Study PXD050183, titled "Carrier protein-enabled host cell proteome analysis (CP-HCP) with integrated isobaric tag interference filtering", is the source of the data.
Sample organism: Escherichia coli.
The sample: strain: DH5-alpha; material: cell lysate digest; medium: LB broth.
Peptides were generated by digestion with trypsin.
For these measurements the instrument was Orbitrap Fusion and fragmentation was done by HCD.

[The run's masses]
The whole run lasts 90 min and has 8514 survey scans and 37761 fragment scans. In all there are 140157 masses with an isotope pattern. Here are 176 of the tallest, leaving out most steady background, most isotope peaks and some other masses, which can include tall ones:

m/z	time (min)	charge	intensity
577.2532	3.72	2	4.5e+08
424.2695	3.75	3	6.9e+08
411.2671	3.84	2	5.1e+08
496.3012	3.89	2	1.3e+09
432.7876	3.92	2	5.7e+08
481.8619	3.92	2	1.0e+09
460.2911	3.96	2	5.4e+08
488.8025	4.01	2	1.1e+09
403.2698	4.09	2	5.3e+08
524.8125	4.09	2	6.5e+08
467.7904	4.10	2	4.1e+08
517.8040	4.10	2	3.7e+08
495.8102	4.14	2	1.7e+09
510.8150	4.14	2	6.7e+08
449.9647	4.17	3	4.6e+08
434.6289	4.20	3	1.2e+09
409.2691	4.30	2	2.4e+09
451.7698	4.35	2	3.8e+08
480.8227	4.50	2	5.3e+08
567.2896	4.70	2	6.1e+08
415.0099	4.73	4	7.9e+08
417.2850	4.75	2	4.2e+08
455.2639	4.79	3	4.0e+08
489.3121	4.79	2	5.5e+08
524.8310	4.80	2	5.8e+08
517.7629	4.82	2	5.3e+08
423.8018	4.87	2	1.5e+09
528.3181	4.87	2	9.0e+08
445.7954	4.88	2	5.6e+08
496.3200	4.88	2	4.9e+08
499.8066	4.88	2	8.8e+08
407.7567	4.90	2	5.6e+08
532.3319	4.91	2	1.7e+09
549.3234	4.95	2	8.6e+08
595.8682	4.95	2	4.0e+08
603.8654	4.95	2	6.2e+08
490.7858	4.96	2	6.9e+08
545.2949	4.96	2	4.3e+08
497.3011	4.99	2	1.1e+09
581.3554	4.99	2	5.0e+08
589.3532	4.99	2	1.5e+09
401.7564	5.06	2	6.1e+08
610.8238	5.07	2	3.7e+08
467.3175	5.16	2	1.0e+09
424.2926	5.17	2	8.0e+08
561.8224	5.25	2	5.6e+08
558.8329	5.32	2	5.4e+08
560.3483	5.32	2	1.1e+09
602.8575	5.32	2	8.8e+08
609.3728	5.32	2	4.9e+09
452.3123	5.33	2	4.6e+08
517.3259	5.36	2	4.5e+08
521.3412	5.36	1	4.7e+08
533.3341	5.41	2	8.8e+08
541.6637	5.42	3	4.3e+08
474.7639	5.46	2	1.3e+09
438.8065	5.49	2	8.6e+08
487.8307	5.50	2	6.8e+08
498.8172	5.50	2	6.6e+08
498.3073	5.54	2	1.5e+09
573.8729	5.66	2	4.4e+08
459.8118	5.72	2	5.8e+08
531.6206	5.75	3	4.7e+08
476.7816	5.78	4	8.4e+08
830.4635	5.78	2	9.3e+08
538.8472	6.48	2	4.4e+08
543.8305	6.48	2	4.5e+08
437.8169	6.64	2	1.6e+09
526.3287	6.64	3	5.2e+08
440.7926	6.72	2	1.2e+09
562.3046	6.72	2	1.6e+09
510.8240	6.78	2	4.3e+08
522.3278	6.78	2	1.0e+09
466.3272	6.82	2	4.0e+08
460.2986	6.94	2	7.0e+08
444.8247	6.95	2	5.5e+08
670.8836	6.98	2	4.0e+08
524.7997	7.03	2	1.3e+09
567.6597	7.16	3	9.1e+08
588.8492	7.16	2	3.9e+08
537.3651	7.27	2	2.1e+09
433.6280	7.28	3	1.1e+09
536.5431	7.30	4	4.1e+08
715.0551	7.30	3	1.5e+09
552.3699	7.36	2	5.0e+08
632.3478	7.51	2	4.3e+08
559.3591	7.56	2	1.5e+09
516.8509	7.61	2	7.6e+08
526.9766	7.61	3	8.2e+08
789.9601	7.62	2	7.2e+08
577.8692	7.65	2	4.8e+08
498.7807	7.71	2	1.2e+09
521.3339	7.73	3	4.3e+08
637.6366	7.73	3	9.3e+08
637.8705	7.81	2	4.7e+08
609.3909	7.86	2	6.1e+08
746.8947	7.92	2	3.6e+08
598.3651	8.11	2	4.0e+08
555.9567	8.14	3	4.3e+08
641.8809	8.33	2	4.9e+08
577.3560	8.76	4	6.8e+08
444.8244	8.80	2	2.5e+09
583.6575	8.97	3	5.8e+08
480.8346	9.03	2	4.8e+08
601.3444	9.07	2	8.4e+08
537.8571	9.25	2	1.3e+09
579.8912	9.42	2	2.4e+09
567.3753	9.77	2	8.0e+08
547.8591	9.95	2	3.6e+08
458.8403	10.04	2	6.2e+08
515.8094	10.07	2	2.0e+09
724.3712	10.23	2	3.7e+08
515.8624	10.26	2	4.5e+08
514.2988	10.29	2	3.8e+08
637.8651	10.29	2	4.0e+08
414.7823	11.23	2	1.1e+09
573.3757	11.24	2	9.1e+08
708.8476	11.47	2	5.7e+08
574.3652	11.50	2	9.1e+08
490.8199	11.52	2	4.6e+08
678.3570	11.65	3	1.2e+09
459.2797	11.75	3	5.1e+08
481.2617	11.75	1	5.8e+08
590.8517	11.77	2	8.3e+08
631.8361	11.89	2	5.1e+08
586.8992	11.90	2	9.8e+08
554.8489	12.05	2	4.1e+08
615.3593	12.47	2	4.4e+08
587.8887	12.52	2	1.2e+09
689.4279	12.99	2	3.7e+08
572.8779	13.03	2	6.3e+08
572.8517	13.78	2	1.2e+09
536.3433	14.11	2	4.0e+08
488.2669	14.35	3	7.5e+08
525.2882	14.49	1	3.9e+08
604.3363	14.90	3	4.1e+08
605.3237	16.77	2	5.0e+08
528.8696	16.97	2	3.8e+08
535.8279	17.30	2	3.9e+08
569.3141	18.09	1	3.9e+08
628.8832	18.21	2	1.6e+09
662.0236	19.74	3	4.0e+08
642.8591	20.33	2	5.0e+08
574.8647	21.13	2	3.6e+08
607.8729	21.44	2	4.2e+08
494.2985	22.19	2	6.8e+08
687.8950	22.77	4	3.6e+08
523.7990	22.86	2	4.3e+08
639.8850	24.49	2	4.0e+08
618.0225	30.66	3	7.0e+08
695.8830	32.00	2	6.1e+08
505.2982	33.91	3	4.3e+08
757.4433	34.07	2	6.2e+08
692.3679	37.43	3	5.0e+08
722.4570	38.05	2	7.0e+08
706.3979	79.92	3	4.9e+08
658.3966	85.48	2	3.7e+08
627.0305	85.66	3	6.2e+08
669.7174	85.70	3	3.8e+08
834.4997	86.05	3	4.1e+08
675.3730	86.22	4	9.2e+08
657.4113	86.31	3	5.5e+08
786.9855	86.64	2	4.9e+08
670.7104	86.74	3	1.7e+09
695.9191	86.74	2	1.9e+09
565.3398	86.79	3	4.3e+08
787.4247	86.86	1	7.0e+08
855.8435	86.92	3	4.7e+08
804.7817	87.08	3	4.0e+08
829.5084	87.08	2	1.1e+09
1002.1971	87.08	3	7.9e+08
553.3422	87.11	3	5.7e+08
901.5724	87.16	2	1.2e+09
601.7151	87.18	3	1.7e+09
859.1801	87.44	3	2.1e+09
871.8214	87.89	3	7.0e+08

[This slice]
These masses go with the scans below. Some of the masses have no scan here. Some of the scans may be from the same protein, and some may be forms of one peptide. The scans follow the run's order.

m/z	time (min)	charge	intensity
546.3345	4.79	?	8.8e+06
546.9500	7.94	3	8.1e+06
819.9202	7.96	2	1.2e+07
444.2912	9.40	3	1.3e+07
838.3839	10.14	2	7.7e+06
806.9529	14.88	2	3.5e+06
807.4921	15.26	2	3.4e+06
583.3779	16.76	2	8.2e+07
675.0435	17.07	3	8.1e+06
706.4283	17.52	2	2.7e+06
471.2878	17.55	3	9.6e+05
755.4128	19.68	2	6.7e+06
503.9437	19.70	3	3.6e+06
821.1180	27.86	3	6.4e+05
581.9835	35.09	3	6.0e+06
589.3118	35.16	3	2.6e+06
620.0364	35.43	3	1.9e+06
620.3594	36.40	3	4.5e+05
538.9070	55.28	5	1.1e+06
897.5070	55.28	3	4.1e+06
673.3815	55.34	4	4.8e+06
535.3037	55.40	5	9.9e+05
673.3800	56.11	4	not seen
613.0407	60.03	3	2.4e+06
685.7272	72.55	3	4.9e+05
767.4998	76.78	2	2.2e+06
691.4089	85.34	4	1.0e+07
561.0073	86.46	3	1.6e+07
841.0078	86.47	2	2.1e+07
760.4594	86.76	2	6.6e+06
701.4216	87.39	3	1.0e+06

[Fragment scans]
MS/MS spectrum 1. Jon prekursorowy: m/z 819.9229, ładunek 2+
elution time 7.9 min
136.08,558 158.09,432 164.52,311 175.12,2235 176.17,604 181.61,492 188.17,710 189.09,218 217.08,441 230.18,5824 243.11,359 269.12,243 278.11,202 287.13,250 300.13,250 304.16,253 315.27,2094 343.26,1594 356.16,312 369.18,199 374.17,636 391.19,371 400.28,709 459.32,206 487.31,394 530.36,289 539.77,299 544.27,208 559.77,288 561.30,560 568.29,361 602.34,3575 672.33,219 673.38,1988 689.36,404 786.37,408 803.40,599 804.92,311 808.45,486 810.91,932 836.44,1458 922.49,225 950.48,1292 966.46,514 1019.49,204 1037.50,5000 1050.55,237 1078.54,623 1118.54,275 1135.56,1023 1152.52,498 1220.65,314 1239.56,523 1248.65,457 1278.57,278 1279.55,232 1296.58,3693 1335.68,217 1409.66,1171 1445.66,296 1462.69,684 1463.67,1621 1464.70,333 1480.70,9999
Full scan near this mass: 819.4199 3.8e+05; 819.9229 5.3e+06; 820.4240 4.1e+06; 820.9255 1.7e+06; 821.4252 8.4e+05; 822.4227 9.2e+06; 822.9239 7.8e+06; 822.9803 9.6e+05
Peptide matches:
#1 [TMT6plex]-IGSDAYNQGLSER - 0.99
Marked peaks:
immonium Y: 136.08
y1-NH3+: 158.09
y1+: 175.12
internal-SE-CO: 189.09
internal-SE: 217.08
internal-NQ: 243.11
internal-YN: 278.11
y2-NH3+: 287.13
internal-NQG: 300.13
y2+: 304.16
a1+: 315.27
b1+: 343.26
y3-NH3+: 374.17
y3+: 391.19
b2+: 400.28
a3+: 459.32
b3+: 487.31
y5-NH3+: 544.27
y5+: 561.30
b4+: 602.34
y6-NH3+: 672.33
b5+: 673.38
y6+: 689.36
y7-NH3+: 786.37
y7+: 803.40
parent-H2O++: 810.91
b6+: 836.44
a7+: 922.49
b7+: 950.48
y8+: 966.46
y9-H2O+: 1019.49
y9+: 1037.50
a8+: 1050.55
b8+: 1078.54
b9-NH3+: 1118.54
b9+: 1135.56
y10+: 1152.52
a10+: 1220.65
y11+: 1239.56
b10+: 1248.65
y12-H2O+: 1278.57
y12-NH3+: 1279.55
y12+: 1296.58
b11+: 1335.68
b12+: 1464.70

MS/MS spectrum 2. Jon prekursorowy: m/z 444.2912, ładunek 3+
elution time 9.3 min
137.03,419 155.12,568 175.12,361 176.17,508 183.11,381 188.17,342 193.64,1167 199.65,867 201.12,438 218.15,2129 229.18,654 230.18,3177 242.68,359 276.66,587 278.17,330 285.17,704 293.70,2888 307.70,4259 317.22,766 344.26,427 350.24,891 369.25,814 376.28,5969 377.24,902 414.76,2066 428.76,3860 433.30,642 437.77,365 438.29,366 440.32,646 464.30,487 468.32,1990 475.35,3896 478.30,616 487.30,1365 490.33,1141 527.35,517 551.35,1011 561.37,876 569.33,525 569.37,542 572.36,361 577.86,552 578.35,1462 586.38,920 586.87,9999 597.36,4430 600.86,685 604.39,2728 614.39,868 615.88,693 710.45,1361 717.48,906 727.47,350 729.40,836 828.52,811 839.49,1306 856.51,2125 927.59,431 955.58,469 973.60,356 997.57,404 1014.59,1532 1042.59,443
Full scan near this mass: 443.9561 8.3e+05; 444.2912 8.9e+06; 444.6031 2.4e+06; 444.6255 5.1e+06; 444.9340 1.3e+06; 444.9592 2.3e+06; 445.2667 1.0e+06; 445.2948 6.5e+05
Peptide matches:
#1 [TMT6plex]-RVEIEVK[TMT6plex] - 0.99
Marked peaks:
b1++: 193.64
b3++: 307.70
y1+: 376.28
y5-H2O++: 414.76
b5++: 428.76
parent-H2O+++: 438.29
y6-H2O++: 464.30
b2-NH3+: 468.32
y2+: 475.35
b6++: 478.30
y3-H2O+: 586.38
b3-NH3+: 597.36
y3+: 604.39
b3+: 614.39
b4-NH3+: 710.45
y4+: 717.48
b4+: 727.47
y5-H2O+: 828.52
b5-NH3+: 839.49
b5+: 856.51
y6-H2O+: 927.59
b6+: 955.58

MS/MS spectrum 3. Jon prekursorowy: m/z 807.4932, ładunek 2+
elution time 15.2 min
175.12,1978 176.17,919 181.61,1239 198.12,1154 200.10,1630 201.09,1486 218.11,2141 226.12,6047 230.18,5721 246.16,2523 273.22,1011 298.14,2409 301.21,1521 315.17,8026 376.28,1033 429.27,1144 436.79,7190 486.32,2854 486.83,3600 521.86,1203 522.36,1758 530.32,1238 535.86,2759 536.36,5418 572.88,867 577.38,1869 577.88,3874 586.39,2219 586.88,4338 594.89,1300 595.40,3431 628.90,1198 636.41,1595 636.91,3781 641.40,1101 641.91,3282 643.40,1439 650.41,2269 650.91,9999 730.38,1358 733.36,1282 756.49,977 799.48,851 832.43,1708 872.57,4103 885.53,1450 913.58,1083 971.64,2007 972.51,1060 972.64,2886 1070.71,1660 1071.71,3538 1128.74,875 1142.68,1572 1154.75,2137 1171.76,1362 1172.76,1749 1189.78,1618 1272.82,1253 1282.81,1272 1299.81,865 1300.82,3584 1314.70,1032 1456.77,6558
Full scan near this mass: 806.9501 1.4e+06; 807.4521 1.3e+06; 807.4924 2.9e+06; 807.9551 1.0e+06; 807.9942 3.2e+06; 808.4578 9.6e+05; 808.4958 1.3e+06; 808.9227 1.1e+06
Peptide matches:
#1 [TMT6plex]-GIK[TMT6plex]DVVTQPQA - 0.99
Marked peaks:
y2-NH3+: 201.09
y2+: 218.11
y3-NH3+: 298.14
y3+: 315.17
b5++: 486.32
b6++: 535.86
b7-H2O++: 577.38
b7++: 586.39
b8-H2O++: 641.40
b8-NH3++: 641.91
b8++: 650.41
b4+: 872.57
b5+: 971.64
b6+: 1070.71
b7+: 1171.76
b7+ 13C: 1172.76
b8-NH3+: 1282.81
b8+: 1299.81

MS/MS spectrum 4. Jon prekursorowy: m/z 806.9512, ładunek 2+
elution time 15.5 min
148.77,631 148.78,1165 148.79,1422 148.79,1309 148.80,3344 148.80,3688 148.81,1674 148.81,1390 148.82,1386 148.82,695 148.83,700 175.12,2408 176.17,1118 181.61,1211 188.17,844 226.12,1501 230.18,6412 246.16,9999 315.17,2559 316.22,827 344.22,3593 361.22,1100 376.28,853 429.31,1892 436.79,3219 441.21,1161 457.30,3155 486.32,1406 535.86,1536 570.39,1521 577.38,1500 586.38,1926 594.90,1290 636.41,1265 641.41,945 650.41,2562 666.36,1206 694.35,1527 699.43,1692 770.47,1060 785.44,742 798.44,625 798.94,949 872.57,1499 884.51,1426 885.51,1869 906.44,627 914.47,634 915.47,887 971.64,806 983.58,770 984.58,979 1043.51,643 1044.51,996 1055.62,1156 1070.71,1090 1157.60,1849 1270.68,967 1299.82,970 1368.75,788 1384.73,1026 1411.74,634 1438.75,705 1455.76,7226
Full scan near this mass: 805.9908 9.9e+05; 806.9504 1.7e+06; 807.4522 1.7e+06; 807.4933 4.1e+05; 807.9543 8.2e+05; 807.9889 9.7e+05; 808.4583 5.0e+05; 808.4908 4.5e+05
Peptide matches:
#1 [TMT6plex]-NIIEANVATPDAR - 0.99
Marked peaks:
y1+: 175.12
y2+: 246.16
a1+: 316.22
b1+: 344.22
a2+: 429.31
y4-NH3+: 441.21
b2+: 457.30
b3+: 570.39
b4+: 699.43
b5+: 770.47
parent-NH3++: 798.44
parent-NH3++ 13C: 798.94
b6+: 884.51
y9+: 914.47
b7+: 983.58
y10+: 1043.51
Likely also present: [TMT6plex]-GIK[TMT6plex]DVVTQPQA (2+), giving y3+ 315.17, b5+ 971.64, b6+ 1070.71, b8+ 1299.82

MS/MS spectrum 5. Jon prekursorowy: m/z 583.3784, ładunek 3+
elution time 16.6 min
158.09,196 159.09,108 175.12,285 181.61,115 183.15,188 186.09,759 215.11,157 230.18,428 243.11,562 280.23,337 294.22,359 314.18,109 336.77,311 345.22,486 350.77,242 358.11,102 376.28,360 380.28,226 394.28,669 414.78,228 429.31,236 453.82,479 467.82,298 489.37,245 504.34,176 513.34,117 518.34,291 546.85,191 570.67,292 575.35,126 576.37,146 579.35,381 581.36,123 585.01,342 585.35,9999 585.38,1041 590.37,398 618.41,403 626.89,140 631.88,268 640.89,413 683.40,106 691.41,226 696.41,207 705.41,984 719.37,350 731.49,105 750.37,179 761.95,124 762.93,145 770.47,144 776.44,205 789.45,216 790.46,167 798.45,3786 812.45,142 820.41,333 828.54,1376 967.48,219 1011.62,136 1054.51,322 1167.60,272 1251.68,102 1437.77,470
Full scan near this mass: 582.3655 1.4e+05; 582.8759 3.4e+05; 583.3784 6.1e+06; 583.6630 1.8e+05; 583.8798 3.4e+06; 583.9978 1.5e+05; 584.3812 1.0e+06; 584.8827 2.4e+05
Peptide matches: unknown

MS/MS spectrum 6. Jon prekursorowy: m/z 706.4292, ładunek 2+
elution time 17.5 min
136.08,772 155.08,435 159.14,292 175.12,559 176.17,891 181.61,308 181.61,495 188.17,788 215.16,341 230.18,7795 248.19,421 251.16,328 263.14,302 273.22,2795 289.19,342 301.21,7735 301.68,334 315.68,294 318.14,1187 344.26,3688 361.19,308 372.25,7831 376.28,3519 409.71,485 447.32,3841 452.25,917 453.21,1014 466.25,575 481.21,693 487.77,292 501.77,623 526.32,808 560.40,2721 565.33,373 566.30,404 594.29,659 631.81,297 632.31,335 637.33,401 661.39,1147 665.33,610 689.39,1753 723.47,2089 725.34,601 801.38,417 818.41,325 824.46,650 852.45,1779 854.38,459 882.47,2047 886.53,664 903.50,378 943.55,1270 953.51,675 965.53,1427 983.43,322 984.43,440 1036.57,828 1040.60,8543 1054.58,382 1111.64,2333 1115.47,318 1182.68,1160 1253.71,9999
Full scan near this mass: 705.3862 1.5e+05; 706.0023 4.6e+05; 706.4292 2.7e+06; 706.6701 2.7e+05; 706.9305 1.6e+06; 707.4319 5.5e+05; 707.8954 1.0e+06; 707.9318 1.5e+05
Peptide matches:
#1 [TMT6plex]-AAPGYYLAK[TMT6plex] - 0.99
Marked peaks:
immonium Y: 136.08
internal-PG: 155.08
a1+: 273.22
b1+: 301.21
internal-PGY: 318.14
a2+: 344.26
b2+: 372.25
y1+: 376.28
y2+: 447.32
b4+: 526.32
y3+: 560.40
a5+: 661.39
b5+: 689.39
y4+: 723.47
a6+: 824.46
b6+: 852.45
y5+: 886.53
y6+: 943.55
b7+: 965.53
b8+: 1036.57
y7+: 1040.60
y8+: 1111.64

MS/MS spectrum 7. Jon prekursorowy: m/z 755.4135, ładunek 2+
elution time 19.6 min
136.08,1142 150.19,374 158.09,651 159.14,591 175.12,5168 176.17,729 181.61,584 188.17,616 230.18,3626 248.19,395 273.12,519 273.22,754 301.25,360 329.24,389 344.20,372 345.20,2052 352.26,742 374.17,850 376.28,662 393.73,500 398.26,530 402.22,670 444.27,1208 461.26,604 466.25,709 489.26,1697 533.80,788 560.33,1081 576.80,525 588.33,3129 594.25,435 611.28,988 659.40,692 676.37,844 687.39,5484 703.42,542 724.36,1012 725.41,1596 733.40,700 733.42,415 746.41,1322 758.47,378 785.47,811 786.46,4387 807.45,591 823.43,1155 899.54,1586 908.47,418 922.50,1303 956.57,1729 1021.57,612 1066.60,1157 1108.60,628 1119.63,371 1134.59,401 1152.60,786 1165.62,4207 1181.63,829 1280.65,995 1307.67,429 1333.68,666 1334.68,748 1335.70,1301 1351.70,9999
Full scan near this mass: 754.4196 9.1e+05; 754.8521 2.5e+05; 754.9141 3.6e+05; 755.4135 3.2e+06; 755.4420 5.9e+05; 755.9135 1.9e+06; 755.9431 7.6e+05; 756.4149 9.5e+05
Peptide matches:
#1 [TMT6plex]-DGSVVVLGYTDR - 0.99
Marked peaks:
immonium Y: 136.08
y1-NH3+: 158.09
y1+: 175.12
y2-NH3+: 273.12
b1+: 345.20
y3-NH3+: 374.17
b2+: 402.22
a3+: 461.26
b3+: 489.26
a4+: 560.33
b4+: 588.33
y5-NH3+: 594.25
y5+: 611.28
a5+: 659.40
b5+: 687.39
y6+: 724.36
parent-H2O++: 746.41
a6+: 758.47
b6+: 786.46
y7+: 823.43
b7+: 899.54
y8+: 922.50
b8+: 956.57
y9+: 1021.57
y10+: 1108.60
b9+: 1119.63
y11+: 1165.62
b11+: 1335.70

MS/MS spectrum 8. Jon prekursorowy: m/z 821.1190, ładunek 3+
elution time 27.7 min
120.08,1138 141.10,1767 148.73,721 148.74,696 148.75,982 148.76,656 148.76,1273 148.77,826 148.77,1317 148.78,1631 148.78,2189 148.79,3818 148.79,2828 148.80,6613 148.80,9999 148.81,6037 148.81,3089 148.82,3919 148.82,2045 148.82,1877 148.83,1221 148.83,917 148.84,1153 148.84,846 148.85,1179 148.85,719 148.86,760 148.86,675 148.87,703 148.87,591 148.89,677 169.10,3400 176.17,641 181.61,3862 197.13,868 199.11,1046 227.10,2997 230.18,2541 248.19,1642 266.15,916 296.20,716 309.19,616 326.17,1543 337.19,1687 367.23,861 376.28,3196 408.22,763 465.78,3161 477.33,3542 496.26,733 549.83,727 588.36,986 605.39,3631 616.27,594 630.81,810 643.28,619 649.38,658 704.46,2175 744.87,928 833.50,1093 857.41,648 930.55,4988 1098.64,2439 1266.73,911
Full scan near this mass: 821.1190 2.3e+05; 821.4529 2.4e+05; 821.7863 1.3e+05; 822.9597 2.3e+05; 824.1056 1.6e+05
Peptide matches:
#1 FGQGEAAPVVAPAPAPAPEVQTK[TMT6plex] - 0.90
Marked peaks:
immonium F: 120.08
internal-PAP: 266.15
internal-PVV: 296.20
internal-PEV: 326.17
internal-APAP: 337.19
internal-APVV: 367.23
y1+: 376.28
y6++: 465.78
y2+: 477.33
y8++: 549.83
y3-NH3+: 588.36
y3+: 605.39
b7-H2O+: 643.28
y4+: 704.46
y5+: 833.50
b9+: 857.41
y6+: 930.55
y8+: 1098.64
y10+: 1266.73

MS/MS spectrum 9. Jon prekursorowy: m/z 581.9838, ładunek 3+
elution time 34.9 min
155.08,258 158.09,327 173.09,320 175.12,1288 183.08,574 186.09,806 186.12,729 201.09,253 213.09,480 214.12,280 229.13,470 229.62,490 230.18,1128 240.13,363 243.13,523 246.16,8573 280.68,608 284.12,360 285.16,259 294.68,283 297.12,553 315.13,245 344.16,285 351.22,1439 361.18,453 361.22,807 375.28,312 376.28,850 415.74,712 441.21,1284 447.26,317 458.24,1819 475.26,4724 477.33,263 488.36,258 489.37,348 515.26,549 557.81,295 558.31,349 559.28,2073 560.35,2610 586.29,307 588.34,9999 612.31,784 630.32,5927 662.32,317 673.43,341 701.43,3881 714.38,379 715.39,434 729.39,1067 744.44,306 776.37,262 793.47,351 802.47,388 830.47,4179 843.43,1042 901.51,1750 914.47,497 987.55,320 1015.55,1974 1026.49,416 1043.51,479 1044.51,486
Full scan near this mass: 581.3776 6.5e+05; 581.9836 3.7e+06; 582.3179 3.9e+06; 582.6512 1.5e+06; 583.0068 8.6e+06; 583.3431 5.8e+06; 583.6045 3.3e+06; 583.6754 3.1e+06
Compared with scan 4, this peptide measures about 131.04 Da heavier. Recurring here: that scan's y1+, y2+, y9+ and y10+. Shifted by that mass: scan 4's b2+ to 588.34 (b3+ here), b3+ to 701.43 (b4+ here), b4+ to 830.47 (b5+ here), b5+ to 901.51 (b6+ here), b6+ to 1015.55 (b7+ here).
Peptide matches:
#1 [TMT6plex]-MNIIEANVATPDAR - 0.99
Marked peaks:
internal-AT-H2O: 155.08
y1-NH3+: 158.09
internal-AT: 173.09
y1+: 175.12
internal-EA-H2O: 183.08
internal-AN: 186.09
internal-NV-CO: 186.12
internal-EA: 201.09
internal-PD: 213.09
internal-NV: 214.12
y2-NH3+: 229.13
y4++: 229.62
internal-IE: 243.13
y2+: 246.16
internal-PDA: 284.12
internal-ANV: 285.16
internal-EAN-H2O: 297.12
internal-EAN: 315.13
y3-NH3+: 344.16
y3+: 361.18
y4-NH3+: 441.21
y4+: 458.24
y5+: 559.28
b3+: 588.34
y6-H2O+: 612.31
y6+: 630.32
b4+: 701.43
y7+: 729.39
a5+: 802.47
b5+: 830.47
y8+: 843.43
b6+: 901.51
y9+: 914.47
a7+: 987.55
b7+: 1015.55
y10-NH3+: 1026.49
y10+: 1043.51
y10+ 13C: 1044.51

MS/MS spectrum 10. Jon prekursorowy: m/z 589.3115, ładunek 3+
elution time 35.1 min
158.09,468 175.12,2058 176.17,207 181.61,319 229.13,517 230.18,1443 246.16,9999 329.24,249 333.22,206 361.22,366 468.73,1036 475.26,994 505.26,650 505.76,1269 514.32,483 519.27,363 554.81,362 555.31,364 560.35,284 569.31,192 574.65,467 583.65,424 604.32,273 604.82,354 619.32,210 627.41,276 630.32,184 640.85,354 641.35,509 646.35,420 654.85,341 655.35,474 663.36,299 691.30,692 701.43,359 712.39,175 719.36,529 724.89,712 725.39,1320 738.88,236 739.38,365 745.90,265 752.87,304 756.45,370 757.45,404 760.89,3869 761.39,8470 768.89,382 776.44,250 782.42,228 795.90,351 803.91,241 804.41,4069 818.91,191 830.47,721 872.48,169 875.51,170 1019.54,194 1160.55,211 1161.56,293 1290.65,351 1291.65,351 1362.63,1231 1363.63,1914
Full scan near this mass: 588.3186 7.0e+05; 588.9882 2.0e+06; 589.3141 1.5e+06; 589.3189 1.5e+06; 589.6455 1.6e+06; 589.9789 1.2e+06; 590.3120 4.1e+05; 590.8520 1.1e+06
Peptide matches: unassigned

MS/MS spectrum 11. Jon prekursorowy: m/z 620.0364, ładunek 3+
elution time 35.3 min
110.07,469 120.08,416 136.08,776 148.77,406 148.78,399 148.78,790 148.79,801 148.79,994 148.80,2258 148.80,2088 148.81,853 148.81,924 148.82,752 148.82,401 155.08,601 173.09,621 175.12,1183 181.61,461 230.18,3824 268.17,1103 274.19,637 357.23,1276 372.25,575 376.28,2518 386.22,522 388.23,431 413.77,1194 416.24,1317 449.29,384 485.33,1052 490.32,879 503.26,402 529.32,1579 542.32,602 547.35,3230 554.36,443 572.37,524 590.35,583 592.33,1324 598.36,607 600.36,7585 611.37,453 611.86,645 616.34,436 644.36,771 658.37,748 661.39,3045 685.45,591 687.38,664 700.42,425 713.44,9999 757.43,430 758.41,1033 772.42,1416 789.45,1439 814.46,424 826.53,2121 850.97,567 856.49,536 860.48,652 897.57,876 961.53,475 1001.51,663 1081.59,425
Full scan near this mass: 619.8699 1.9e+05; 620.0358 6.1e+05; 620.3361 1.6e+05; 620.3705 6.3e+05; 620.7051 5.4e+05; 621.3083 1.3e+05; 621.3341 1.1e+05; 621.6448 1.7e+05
Peptide matches:
#1 [TMT6plex]-ADIAIIATAQNGNK[TMT6plex] - 0.99
Marked peaks:
internal-AT-H2O: 155.08
internal-AT: 173.09
y1+: 376.28
b2+: 416.24
y2+: 490.32
b3+: 529.32
y3+: 547.35
a4+: 572.37
b4+: 600.36
y4-NH3+: 644.36
y4+: 661.39
a5+: 685.45
b5+: 713.44
y5-NH3+: 772.42
y5+: 789.45
b6+: 826.53
y6+: 860.48
b7+: 897.57
y7+: 961.53

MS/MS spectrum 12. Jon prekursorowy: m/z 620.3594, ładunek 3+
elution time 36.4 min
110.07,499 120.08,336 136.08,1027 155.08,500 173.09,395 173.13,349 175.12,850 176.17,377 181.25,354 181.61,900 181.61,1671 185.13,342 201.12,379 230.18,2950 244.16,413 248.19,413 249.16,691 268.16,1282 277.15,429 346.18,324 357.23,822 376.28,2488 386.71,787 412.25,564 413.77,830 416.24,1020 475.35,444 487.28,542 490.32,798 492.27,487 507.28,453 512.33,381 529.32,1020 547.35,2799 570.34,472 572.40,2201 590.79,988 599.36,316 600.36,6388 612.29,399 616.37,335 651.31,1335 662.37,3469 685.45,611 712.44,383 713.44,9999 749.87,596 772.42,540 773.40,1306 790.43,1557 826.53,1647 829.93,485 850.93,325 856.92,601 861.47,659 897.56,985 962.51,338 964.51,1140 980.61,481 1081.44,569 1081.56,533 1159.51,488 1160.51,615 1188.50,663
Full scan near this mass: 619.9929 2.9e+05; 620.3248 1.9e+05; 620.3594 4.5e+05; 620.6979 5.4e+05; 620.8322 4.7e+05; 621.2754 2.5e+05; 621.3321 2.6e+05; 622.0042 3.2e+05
Against scan 11, this peptide measures about 0.97 Da heavier. Shared peaks include that scan's b3+, b4+, b5+, b6+, b7+, y1+, y2+ and y3+. Shifted by that mass: that scan's y4+ to 662.37, y5+ to 790.43, y6+ to 861.47, y7+ to 962.51.
Peptide matches:
#1 [TMT6plex]-ADIAIIATAQN[Deamidated]GNK[TMT6plex] - 0.99
Marked peaks:
internal-AT-H2O: 155.08
internal-AT: 173.09
y1+: 376.28
b2+: 416.24
y2+: 490.32
b3+: 529.32
y3+: 547.35
b4+: 600.36
y4+: 662.37
a5+: 685.45
b5+: 713.44
y5-NH3+: 773.40
y5+: 790.43
b6+: 826.53
y6+: 861.47
b7+: 897.56
y7+: 962.51
b8-H2O+: 980.61

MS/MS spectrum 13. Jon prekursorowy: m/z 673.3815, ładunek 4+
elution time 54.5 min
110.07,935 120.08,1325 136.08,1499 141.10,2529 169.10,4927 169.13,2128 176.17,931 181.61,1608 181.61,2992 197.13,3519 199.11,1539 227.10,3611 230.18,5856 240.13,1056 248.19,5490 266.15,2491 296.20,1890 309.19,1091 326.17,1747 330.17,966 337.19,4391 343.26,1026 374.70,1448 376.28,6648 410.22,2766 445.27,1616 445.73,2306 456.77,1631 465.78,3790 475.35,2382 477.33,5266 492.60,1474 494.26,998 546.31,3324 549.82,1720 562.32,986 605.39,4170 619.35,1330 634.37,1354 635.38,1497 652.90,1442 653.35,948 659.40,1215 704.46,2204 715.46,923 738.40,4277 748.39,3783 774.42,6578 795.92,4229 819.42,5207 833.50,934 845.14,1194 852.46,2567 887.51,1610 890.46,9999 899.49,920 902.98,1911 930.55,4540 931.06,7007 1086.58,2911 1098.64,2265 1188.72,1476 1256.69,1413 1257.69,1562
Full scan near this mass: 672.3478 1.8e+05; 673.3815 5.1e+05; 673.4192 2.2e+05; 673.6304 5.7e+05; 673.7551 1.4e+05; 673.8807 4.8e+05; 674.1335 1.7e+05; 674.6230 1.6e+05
Compared with scan 8, the neutral mass is about 229.16 Da heavier. Recurring here: that scan's y2+, y3+, y4+, y5+, y6+, y6++, y8+ and y8++. Moved by the same mass: that scan's b9+ to 1086.58.
Peptide matches:
#1 [TMT6plex]-FGQGEAAPVVAPAPAPAPEVQTK[TMT6plex] - 0.99
Marked peaks:
immonium F: 120.08
internal-AAP: 240.13
internal-PAP: 266.15
internal-PVV: 296.20
internal-PEV: 326.17
internal-APAP: 337.19
y1+: 376.28
y6-H2O++: 456.77
y6++: 465.78
y2+: 477.33
internal-PAPEV: 494.26
y8++: 549.82
b3+: 562.32
y3+: 605.39
b4+: 619.35
y4+: 704.46
b5+: 748.39
b6+: 819.42
y5+: 833.50
b7+: 890.46
y6+: 930.55
b9+: 1086.58
y8+: 1098.64
b11+: 1256.69
b11+ 13C: 1257.69

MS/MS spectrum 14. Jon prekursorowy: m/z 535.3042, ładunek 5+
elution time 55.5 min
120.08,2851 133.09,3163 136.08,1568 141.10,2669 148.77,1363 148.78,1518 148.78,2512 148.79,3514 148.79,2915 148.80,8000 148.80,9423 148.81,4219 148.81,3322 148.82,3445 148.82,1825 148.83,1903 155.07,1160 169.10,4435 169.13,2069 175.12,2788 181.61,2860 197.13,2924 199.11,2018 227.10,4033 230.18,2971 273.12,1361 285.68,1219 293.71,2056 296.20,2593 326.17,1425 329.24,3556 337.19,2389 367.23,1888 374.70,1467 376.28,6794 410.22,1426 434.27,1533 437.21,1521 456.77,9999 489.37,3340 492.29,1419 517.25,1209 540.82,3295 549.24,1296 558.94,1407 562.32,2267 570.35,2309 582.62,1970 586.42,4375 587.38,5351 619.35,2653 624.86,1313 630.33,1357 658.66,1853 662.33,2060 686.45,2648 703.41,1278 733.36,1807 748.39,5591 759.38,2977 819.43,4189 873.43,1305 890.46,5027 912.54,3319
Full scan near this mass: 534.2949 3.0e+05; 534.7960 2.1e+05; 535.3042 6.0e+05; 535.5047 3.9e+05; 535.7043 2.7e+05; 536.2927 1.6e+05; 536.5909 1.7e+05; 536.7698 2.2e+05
Against scan 13, the neutral mass is about 18.01 Da lighter. Shared peaks include that scan's b3+, b4+, b5+, b6+, b7+ and y1+. Shifted by that mass, divided by the ion's charge: that scan's y3+ to 587.38, y4+ to 686.45, y6+ to 912.54, y6++ to 456.77, y8++ to 540.82.
Peptide matches:
#1 [TMT6plex]-FGQGEAAPVVAPAPAPAPEVQT[Dehydrated]K[TMT6plex] - 0.90
Marked peaks:
immonium F: 120.08
y3-NH3++: 285.68
internal-PVV: 296.20
internal-PEV: 326.17
internal-APAP: 337.19
internal-APVV: 367.23
y1+: 376.28
b2+: 434.27
y6++: 456.77
y7++: 492.29
y8++: 540.82
b3+: 562.32
y3-NH3+: 570.35
y3+: 587.38
b4+: 619.35
y10++: 624.86
y4+: 686.45
b5+: 748.39
b6+: 819.43
b7-NH3+: 873.43
b7+: 890.46
y6+: 912.54

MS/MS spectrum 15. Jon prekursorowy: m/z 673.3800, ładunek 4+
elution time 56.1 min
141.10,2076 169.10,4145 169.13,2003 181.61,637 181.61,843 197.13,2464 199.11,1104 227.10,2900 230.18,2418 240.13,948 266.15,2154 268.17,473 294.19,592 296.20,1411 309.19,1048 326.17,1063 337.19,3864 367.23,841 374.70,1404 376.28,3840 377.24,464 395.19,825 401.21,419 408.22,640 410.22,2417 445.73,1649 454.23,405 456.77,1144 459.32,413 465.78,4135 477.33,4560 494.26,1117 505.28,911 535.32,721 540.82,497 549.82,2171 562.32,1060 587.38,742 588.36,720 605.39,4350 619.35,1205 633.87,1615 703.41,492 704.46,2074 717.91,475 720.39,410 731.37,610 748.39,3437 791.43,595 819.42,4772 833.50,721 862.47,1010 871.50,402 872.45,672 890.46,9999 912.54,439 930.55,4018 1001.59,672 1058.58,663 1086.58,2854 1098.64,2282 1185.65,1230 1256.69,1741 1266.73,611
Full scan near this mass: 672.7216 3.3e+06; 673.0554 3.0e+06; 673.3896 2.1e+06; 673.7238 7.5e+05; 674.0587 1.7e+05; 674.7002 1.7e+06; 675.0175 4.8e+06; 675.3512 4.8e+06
Same precursor as scan 13, but 2 min later. The peaks in common include that scan's y2+, y3+, y4+, y5+, y6+, y6++, y8+ and y8++.
Peptide matches:
#1 [TMT6plex]-FGQGEAAPVVAPAPAPAPEVQTK[TMT6plex] - 0.99
Marked peaks:
internal-AP-CO: 141.10
internal-AP: 169.10
internal-PV-CO: 169.13
internal-PV: 197.13
internal-PE-CO: 199.11
internal-PE: 227.10
internal-AAP: 240.13
internal-PAP: 266.15
internal-APV: 268.17
y3-H2O++: 294.19
internal-PVV: 296.20
internal-PEV: 326.17
internal-APAP: 337.19
internal-APVV: 367.23
y1+: 376.28
b1+: 377.24
internal-PAPE: 395.19
internal-PEVQ: 454.23
y6-H2O++: 456.77
y2-H2O+: 459.32
y6++: 465.78
y2+: 477.33
internal-PAPEV: 494.26
internal-PAPAPA: 505.28
internal-PVVAPA: 535.32
y8-H2O++: 540.82
y8++: 549.82
b3+: 562.32
y3-H2O+: 587.38
y3-NH3+: 588.36
y3+: 605.39
b4+: 619.35
y10++: 633.87
y4+: 704.46
y12++: 717.91
a5+: 720.39
b5-NH3+: 731.37
b5+: 748.39
a6+: 791.43
b6+: 819.42
y5+: 833.50
a7+: 862.47
b7-H2O+: 872.45
b7+: 890.46
y6-H2O+: 912.54
y6+: 930.55
y7+: 1001.59
a9+: 1058.58
b9+: 1086.58
y8+: 1098.64
b10+: 1185.65
b11+: 1256.69
y10+: 1266.73

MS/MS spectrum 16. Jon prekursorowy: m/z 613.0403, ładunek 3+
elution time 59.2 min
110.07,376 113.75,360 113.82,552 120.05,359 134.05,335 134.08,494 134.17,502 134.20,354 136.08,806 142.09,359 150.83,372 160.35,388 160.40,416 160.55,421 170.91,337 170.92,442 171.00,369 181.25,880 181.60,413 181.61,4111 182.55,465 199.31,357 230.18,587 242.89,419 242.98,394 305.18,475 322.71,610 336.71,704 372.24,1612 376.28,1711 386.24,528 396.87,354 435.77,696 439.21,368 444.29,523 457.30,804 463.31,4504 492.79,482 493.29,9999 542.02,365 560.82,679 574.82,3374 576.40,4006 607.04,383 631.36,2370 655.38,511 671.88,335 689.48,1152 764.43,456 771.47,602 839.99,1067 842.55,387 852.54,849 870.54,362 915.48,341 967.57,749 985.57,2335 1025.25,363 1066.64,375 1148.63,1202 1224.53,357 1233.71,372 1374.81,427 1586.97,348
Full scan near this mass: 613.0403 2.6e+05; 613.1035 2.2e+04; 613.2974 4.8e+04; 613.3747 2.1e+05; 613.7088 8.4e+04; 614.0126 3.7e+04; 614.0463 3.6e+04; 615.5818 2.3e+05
Peptide matches:
#1 [TMT6plex]-RAQSVVDYLISK[TMT6plex] - 0.99
Marked peaks:
immonium Y: 136.08
b4++: 336.71
y1+: 376.28
b5++: 386.24
b6++: 435.77
y2+: 463.31
b7++: 493.29
b8++: 574.82
y3+: 576.40
parent-H2O+++: 607.04
b9++: 631.36
b4-NH3+: 655.38
y4+: 689.48
b5+: 771.47
a6+: 842.55
y5+: 852.54
b6+: 870.54
y6+: 967.57
b7+: 985.57
y7+: 1066.64
b8+: 1148.63
b10+: 1374.81

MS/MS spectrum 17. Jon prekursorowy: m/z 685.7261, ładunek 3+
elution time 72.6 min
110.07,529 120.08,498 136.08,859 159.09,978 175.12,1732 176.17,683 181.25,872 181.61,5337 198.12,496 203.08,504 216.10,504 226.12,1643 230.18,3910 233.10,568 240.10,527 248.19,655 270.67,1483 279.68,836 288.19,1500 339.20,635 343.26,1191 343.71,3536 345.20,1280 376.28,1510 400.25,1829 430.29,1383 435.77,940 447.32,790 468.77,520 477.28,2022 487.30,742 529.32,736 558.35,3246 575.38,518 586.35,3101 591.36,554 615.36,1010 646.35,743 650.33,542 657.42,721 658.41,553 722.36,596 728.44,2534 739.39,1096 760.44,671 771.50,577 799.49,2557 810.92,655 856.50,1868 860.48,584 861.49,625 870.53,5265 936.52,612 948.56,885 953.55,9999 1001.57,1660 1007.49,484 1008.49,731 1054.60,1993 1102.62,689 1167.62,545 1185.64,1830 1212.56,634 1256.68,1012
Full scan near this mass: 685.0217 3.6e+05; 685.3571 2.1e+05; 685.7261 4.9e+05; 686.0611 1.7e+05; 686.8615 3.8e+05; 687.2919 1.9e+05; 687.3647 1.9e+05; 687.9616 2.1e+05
Peptide matches:
#1 [TMT6plex]-LSQQLAMTPQLQQAIR - 0.99
Marked peaks:
y1+: 175.12
internal-PQ-CO: 198.12
internal-AM: 203.08
internal-SQ: 216.10
internal-PQ: 226.12
internal-MT: 233.10
internal-PQL: 339.20
y8-NH3++: 468.77
y8++: 477.28
y4+: 487.30
b3+: 558.35
y5+: 615.36
y6+: 728.44
a5+: 771.50
b5+: 799.49
y7+: 856.50
b6+: 870.53
y8-NH3+: 936.52
y8+: 953.55
b7+: 1001.57
y9+: 1054.60
b8+: 1102.62
y10-H2O+: 1167.62
y10+: 1185.64
y11+: 1256.68

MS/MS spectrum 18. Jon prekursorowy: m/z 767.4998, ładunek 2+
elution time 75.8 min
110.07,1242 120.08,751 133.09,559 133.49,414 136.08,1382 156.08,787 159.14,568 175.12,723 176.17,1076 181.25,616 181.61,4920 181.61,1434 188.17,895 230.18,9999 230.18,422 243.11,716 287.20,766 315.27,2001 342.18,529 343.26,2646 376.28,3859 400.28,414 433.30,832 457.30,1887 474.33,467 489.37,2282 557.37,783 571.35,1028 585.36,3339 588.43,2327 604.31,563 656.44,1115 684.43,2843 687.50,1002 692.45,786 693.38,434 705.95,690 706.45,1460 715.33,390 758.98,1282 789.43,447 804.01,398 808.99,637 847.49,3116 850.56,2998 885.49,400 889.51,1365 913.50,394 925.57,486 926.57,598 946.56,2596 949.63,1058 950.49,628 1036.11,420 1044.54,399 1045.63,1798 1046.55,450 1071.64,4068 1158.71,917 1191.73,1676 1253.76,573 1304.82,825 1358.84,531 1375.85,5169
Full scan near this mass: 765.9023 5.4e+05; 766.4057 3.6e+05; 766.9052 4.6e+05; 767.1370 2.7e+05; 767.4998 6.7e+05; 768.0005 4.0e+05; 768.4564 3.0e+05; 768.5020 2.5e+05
Peptide matches:
#1 [TMT6plex]-INQVYVVLK[TMT6plex] - 0.99
Marked peaks:
immonium Y: 136.08
internal-NQ: 243.11
a1+: 315.27
internal-NQV: 342.18
b1+: 343.26
y1+: 376.28
b2+: 457.30
y2+: 489.37
a3+: 557.37
b3+: 585.36
y3+: 588.43
a4+: 656.44
b4+: 684.43
y4+: 687.50
parent-NH3++: 758.98
b5+: 847.49
y5+: 850.56
b6+: 946.56
y6+: 949.63
b7+: 1045.63
b8+: 1158.71
y8+: 1191.73

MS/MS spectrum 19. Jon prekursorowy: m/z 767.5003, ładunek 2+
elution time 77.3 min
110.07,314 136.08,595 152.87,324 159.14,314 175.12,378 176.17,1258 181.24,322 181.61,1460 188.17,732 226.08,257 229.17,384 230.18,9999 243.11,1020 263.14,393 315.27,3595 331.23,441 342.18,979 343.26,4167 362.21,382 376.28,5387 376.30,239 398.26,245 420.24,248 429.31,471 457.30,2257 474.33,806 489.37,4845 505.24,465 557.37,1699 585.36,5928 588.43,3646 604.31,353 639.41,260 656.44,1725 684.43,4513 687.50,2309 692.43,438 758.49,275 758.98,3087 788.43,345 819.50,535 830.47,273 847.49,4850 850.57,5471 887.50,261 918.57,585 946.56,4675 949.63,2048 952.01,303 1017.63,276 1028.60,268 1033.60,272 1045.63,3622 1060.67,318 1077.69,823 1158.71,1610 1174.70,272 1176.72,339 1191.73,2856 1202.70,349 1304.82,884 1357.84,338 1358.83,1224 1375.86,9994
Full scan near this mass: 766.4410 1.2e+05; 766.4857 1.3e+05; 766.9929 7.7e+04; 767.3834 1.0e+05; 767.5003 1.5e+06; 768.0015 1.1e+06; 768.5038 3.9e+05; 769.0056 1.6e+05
The same precursor as scan 18, but 2 min later. Shared peaks include that scan's b8+, y1+, y2+, y3+, y4+, y5+, y6+ and y8+.
Peptide matches:
#1 [TMT6plex]-INQVYVVLK[TMT6plex] - 0.99
Marked peaks:
immonium Y: 136.08
internal-NQ: 243.11
internal-VY: 263.14
a1+: 315.27
internal-NQV: 342.18
b1+: 343.26
internal-VYV: 362.21
y1+: 376.28
a2+: 429.31
b2+: 457.30
y2+: 489.37
internal-NQVY: 505.24
a3+: 557.37
b3+: 585.36
y3+: 588.43
a4+: 656.44
b4+: 684.43
y4+: 687.50
parent-H2O++: 758.49
parent-NH3++: 758.98
a5+: 819.50
b5-NH3+: 830.47
b5+: 847.49
y5+: 850.57
a6+: 918.57
b6+: 946.56
y6+: 949.63
a7+: 1017.63
b7-NH3+: 1028.60
b7+: 1045.63
y7-NH3+: 1060.67
y7+: 1077.69
b8+: 1158.71
y8-NH3+: 1174.70
y8+: 1191.73

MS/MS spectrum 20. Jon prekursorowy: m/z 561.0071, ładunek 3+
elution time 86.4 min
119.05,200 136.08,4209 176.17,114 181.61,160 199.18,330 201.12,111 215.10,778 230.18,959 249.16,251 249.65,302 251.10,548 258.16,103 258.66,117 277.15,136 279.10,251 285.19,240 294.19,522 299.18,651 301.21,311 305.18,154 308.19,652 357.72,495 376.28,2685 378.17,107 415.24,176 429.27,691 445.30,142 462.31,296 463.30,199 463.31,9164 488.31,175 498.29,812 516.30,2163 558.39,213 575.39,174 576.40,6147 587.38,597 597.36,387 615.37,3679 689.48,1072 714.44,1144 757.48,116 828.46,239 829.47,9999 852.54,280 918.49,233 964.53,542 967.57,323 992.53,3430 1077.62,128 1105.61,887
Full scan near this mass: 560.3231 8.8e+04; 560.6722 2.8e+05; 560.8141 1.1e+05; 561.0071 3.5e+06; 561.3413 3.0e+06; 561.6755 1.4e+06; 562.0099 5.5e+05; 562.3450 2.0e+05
Compared with scan 16, this peptide measures about 156.10 Da lighter. Shared peaks include that scan's y1+, y2+, y3+, y4+, y5+ and y6+. Shifted by that mass: that scan's b5+ to 615.37 (b4+ here), b6+ to 714.44 (b5+ here), b7+ to 829.47 (b6+ here), b8+ to 992.53 (b7+ here).
Peptide matches:
#1 [TMT6plex]-AQSVVDYLISK[TMT6plex] - 0.99
Marked peaks:
immonium Y: 136.08
internal-IS: 201.12
internal-VD: 215.10
internal-YL-CO: 249.16
internal-DY-CO: 251.10
internal-YL: 277.15
internal-DY: 279.10
b1+: 301.21
y1+: 376.28
b2+: 429.27
y2-H2O+: 445.30
y2+: 463.31
a3+: 488.31
b3-H2O+: 498.29
b3+: 516.30
y3-H2O+: 558.39
y3+: 576.40
a4+: 587.38
b4-H2O+: 597.36
b4+: 615.37
y4+: 689.48
b5+: 714.44
b6+: 829.47
y5+: 852.54
a7+: 964.53
y6+: 967.57
b7+: 992.53
a8+: 1077.62
b8+: 1105.61

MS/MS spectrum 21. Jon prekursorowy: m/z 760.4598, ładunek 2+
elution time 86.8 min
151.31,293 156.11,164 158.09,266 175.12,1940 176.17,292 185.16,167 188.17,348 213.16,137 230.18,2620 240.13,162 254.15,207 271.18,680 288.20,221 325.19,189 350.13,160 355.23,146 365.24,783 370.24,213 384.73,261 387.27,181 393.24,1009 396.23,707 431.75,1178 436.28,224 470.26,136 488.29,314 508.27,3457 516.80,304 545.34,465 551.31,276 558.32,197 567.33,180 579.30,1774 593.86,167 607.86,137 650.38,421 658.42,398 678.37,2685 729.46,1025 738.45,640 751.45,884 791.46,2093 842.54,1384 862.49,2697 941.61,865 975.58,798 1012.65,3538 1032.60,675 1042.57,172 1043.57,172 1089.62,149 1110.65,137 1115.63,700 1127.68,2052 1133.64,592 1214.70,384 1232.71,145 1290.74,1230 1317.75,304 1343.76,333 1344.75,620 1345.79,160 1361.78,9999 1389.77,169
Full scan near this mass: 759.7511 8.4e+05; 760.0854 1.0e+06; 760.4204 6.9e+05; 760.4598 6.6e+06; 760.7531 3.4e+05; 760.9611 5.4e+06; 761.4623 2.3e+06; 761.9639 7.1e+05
Peptide matches:
#1 [TMT6plex]-YDAVIALGTVIR - 0.99
Marked peaks:
y1-NH3+: 158.09
y1+: 175.12
internal-VI-CO: 185.16
internal-VI: 213.16
y2-NH3+: 271.18
y2+: 288.20
internal-AVIA: 355.23
a1+: 365.24
y3-NH3+: 370.24
y3+: 387.27
b1+: 393.24
b2+: 508.27
y5+: 545.34
a3+: 551.31
b3+: 579.30
y6+: 658.42
b4+: 678.37
y7+: 729.46
parent-H2O++: 751.45
b5+: 791.46
y8+: 842.54
b6+: 862.49
y9+: 941.61
b7+: 975.58
y10+: 1012.65
b8+: 1032.60
y11-NH3+: 1110.65
b9-H2O+: 1115.63
y11+: 1127.68
b9+: 1133.64
b10-H2O+: 1214.70
b10+: 1232.71
b11+: 1345.79

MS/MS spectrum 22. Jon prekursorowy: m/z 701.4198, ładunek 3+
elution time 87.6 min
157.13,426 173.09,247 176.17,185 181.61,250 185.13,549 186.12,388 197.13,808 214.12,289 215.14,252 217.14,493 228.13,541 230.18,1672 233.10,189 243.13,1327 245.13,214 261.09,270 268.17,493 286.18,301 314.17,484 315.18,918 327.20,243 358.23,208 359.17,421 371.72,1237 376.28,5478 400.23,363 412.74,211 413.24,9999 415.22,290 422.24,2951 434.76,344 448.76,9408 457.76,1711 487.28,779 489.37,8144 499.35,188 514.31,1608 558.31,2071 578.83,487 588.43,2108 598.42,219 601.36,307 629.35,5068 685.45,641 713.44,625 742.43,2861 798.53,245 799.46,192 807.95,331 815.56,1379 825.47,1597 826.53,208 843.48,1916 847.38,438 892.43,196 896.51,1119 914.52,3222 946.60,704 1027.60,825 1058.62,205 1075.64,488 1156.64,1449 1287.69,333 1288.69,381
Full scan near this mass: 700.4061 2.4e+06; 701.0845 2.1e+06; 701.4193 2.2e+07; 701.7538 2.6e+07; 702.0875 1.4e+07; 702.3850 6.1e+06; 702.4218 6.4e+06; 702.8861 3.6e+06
Peptide matches:
#1 [TMT6plex]-GAEAALTALEMINVLK[TMT6plex] - 0.99
Marked peaks:
internal-AL-CO: 157.13
internal-TA: 173.09
internal-AL: 185.13
internal-NV-CO: 186.12
internal-LT-H2O: 197.13
internal-NV: 214.12
internal-LT: 215.14
internal-MI-CO: 217.14
internal-IN: 228.13
internal-EM-CO: 233.10
internal-LE: 243.13
internal-MI: 245.13
internal-EM: 261.09
internal-ALT-H2O: 268.17
internal-ALT: 286.18
internal-ALE: 314.17
internal-INV: 327.20
b2+: 358.23
internal-MIN: 359.17
y1+: 376.28
internal-TALE: 415.22
b3+: 487.28
y2+: 489.37
b4+: 558.31
y3+: 588.43
a5+: 601.36
b5+: 629.35
y4-NH3+: 685.45
b6+: 742.43
y5-NH3+: 798.53
y5+: 815.56
b7-H2O+: 825.47
b7+: 843.48
b8-H2O+: 896.51
b8+: 914.52
y6+: 946.60
b9+: 1027.60
y7-NH3+: 1058.62
y7+: 1075.64
b10+: 1156.64
b11+: 1287.69
b11+ 13C: 1288.69

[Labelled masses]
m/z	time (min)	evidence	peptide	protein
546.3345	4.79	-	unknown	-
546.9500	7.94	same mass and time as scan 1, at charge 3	[TMT6plex]-IGSDAYNQGLSER	ompA
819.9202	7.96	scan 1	[TMT6plex]-IGSDAYNQGLSER	ompA
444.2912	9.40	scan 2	[TMT6plex]-RVEIEVK[TMT6plex]	ompA
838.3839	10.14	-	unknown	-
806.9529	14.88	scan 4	[TMT6plex]-NIIEANVATPDAR	ribH
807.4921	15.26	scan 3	[TMT6plex]-GIK[TMT6plex]DVVTQPQA	ompA
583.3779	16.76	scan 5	unknown	-
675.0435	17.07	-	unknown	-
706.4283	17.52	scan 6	[TMT6plex]-AAPGYYLAK[TMT6plex]	malP
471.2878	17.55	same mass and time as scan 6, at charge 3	[TMT6plex]-AAPGYYLAK[TMT6plex]	malP
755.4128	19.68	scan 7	[TMT6plex]-DGSVVVLGYTDR	ompA
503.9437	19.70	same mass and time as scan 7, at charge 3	[TMT6plex]-DGSVVVLGYTDR	ompA
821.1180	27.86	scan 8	FGQGEAAPVVAPAPAPAPEVQTK[TMT6plex]	ompA
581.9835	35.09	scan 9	[TMT6plex]-MNIIEANVATPDAR	ribH
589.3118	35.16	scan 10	unknown	-
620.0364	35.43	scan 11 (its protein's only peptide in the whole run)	[TMT6plex]-ADIAIIATAQNGNK[TMT6plex]	yajG (rests on one peptide)
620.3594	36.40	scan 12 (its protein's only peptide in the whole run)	[TMT6plex]-ADIAIIATAQN[Deamidated]GNK[TMT6plex]	yajG (rests on one peptide)
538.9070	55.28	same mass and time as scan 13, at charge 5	[TMT6plex]-FGQGEAAPVVAPAPAPAPEVQTK[TMT6plex]	ompA
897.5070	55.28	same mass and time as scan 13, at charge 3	[TMT6plex]-FGQGEAAPVVAPAPAPAPEVQTK[TMT6plex]	ompA
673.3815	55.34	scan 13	[TMT6plex]-FGQGEAAPVVAPAPAPAPEVQTK[TMT6plex]	ompA
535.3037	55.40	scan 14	[TMT6plex]-FGQGEAAPVVAPAPAPAPEVQT[Dehydrated]K[TMT6plex]	ompA
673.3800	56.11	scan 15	[TMT6plex]-FGQGEAAPVVAPAPAPAPEVQTK[TMT6plex]	ompA
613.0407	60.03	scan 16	[TMT6plex]-RAQSVVDYLISK[TMT6plex]	ompA
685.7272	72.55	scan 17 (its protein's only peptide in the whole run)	[TMT6plex]-LSQQLAMTPQLQQAIR	rpoN (rests on one peptide)
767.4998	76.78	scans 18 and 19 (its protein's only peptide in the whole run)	[TMT6plex]-INQVYVVLK[TMT6plex]	hpf (rests on one peptide)
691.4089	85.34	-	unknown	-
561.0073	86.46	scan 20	[TMT6plex]-AQSVVDYLISK[TMT6plex]	ompA
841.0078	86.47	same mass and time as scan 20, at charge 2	[TMT6plex]-AQSVVDYLISK[TMT6plex]	ompA
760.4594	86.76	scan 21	[TMT6plex]-YDAVIALGTVIR	ribH
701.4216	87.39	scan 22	[TMT6plex]-GAEAALTALEMINVLK[TMT6plex]	ribH

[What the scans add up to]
- Scans 1, 2, 3, 7, 8, 13, 14, 15, 16 and 20: 7 peptides of Outer membrane protein A (ompA, P0A911). These scans cover residues 191-213, 252-288 and 329-346 of its 346 residues.
- Scans 4, 9, 21 and 22: 4 peptides of 6,7-dimethyl-8-ribityllumazine synthase (ribH, P61717). These scans cover residues 1-14, 73-84 and 137-152 of its 156 residues.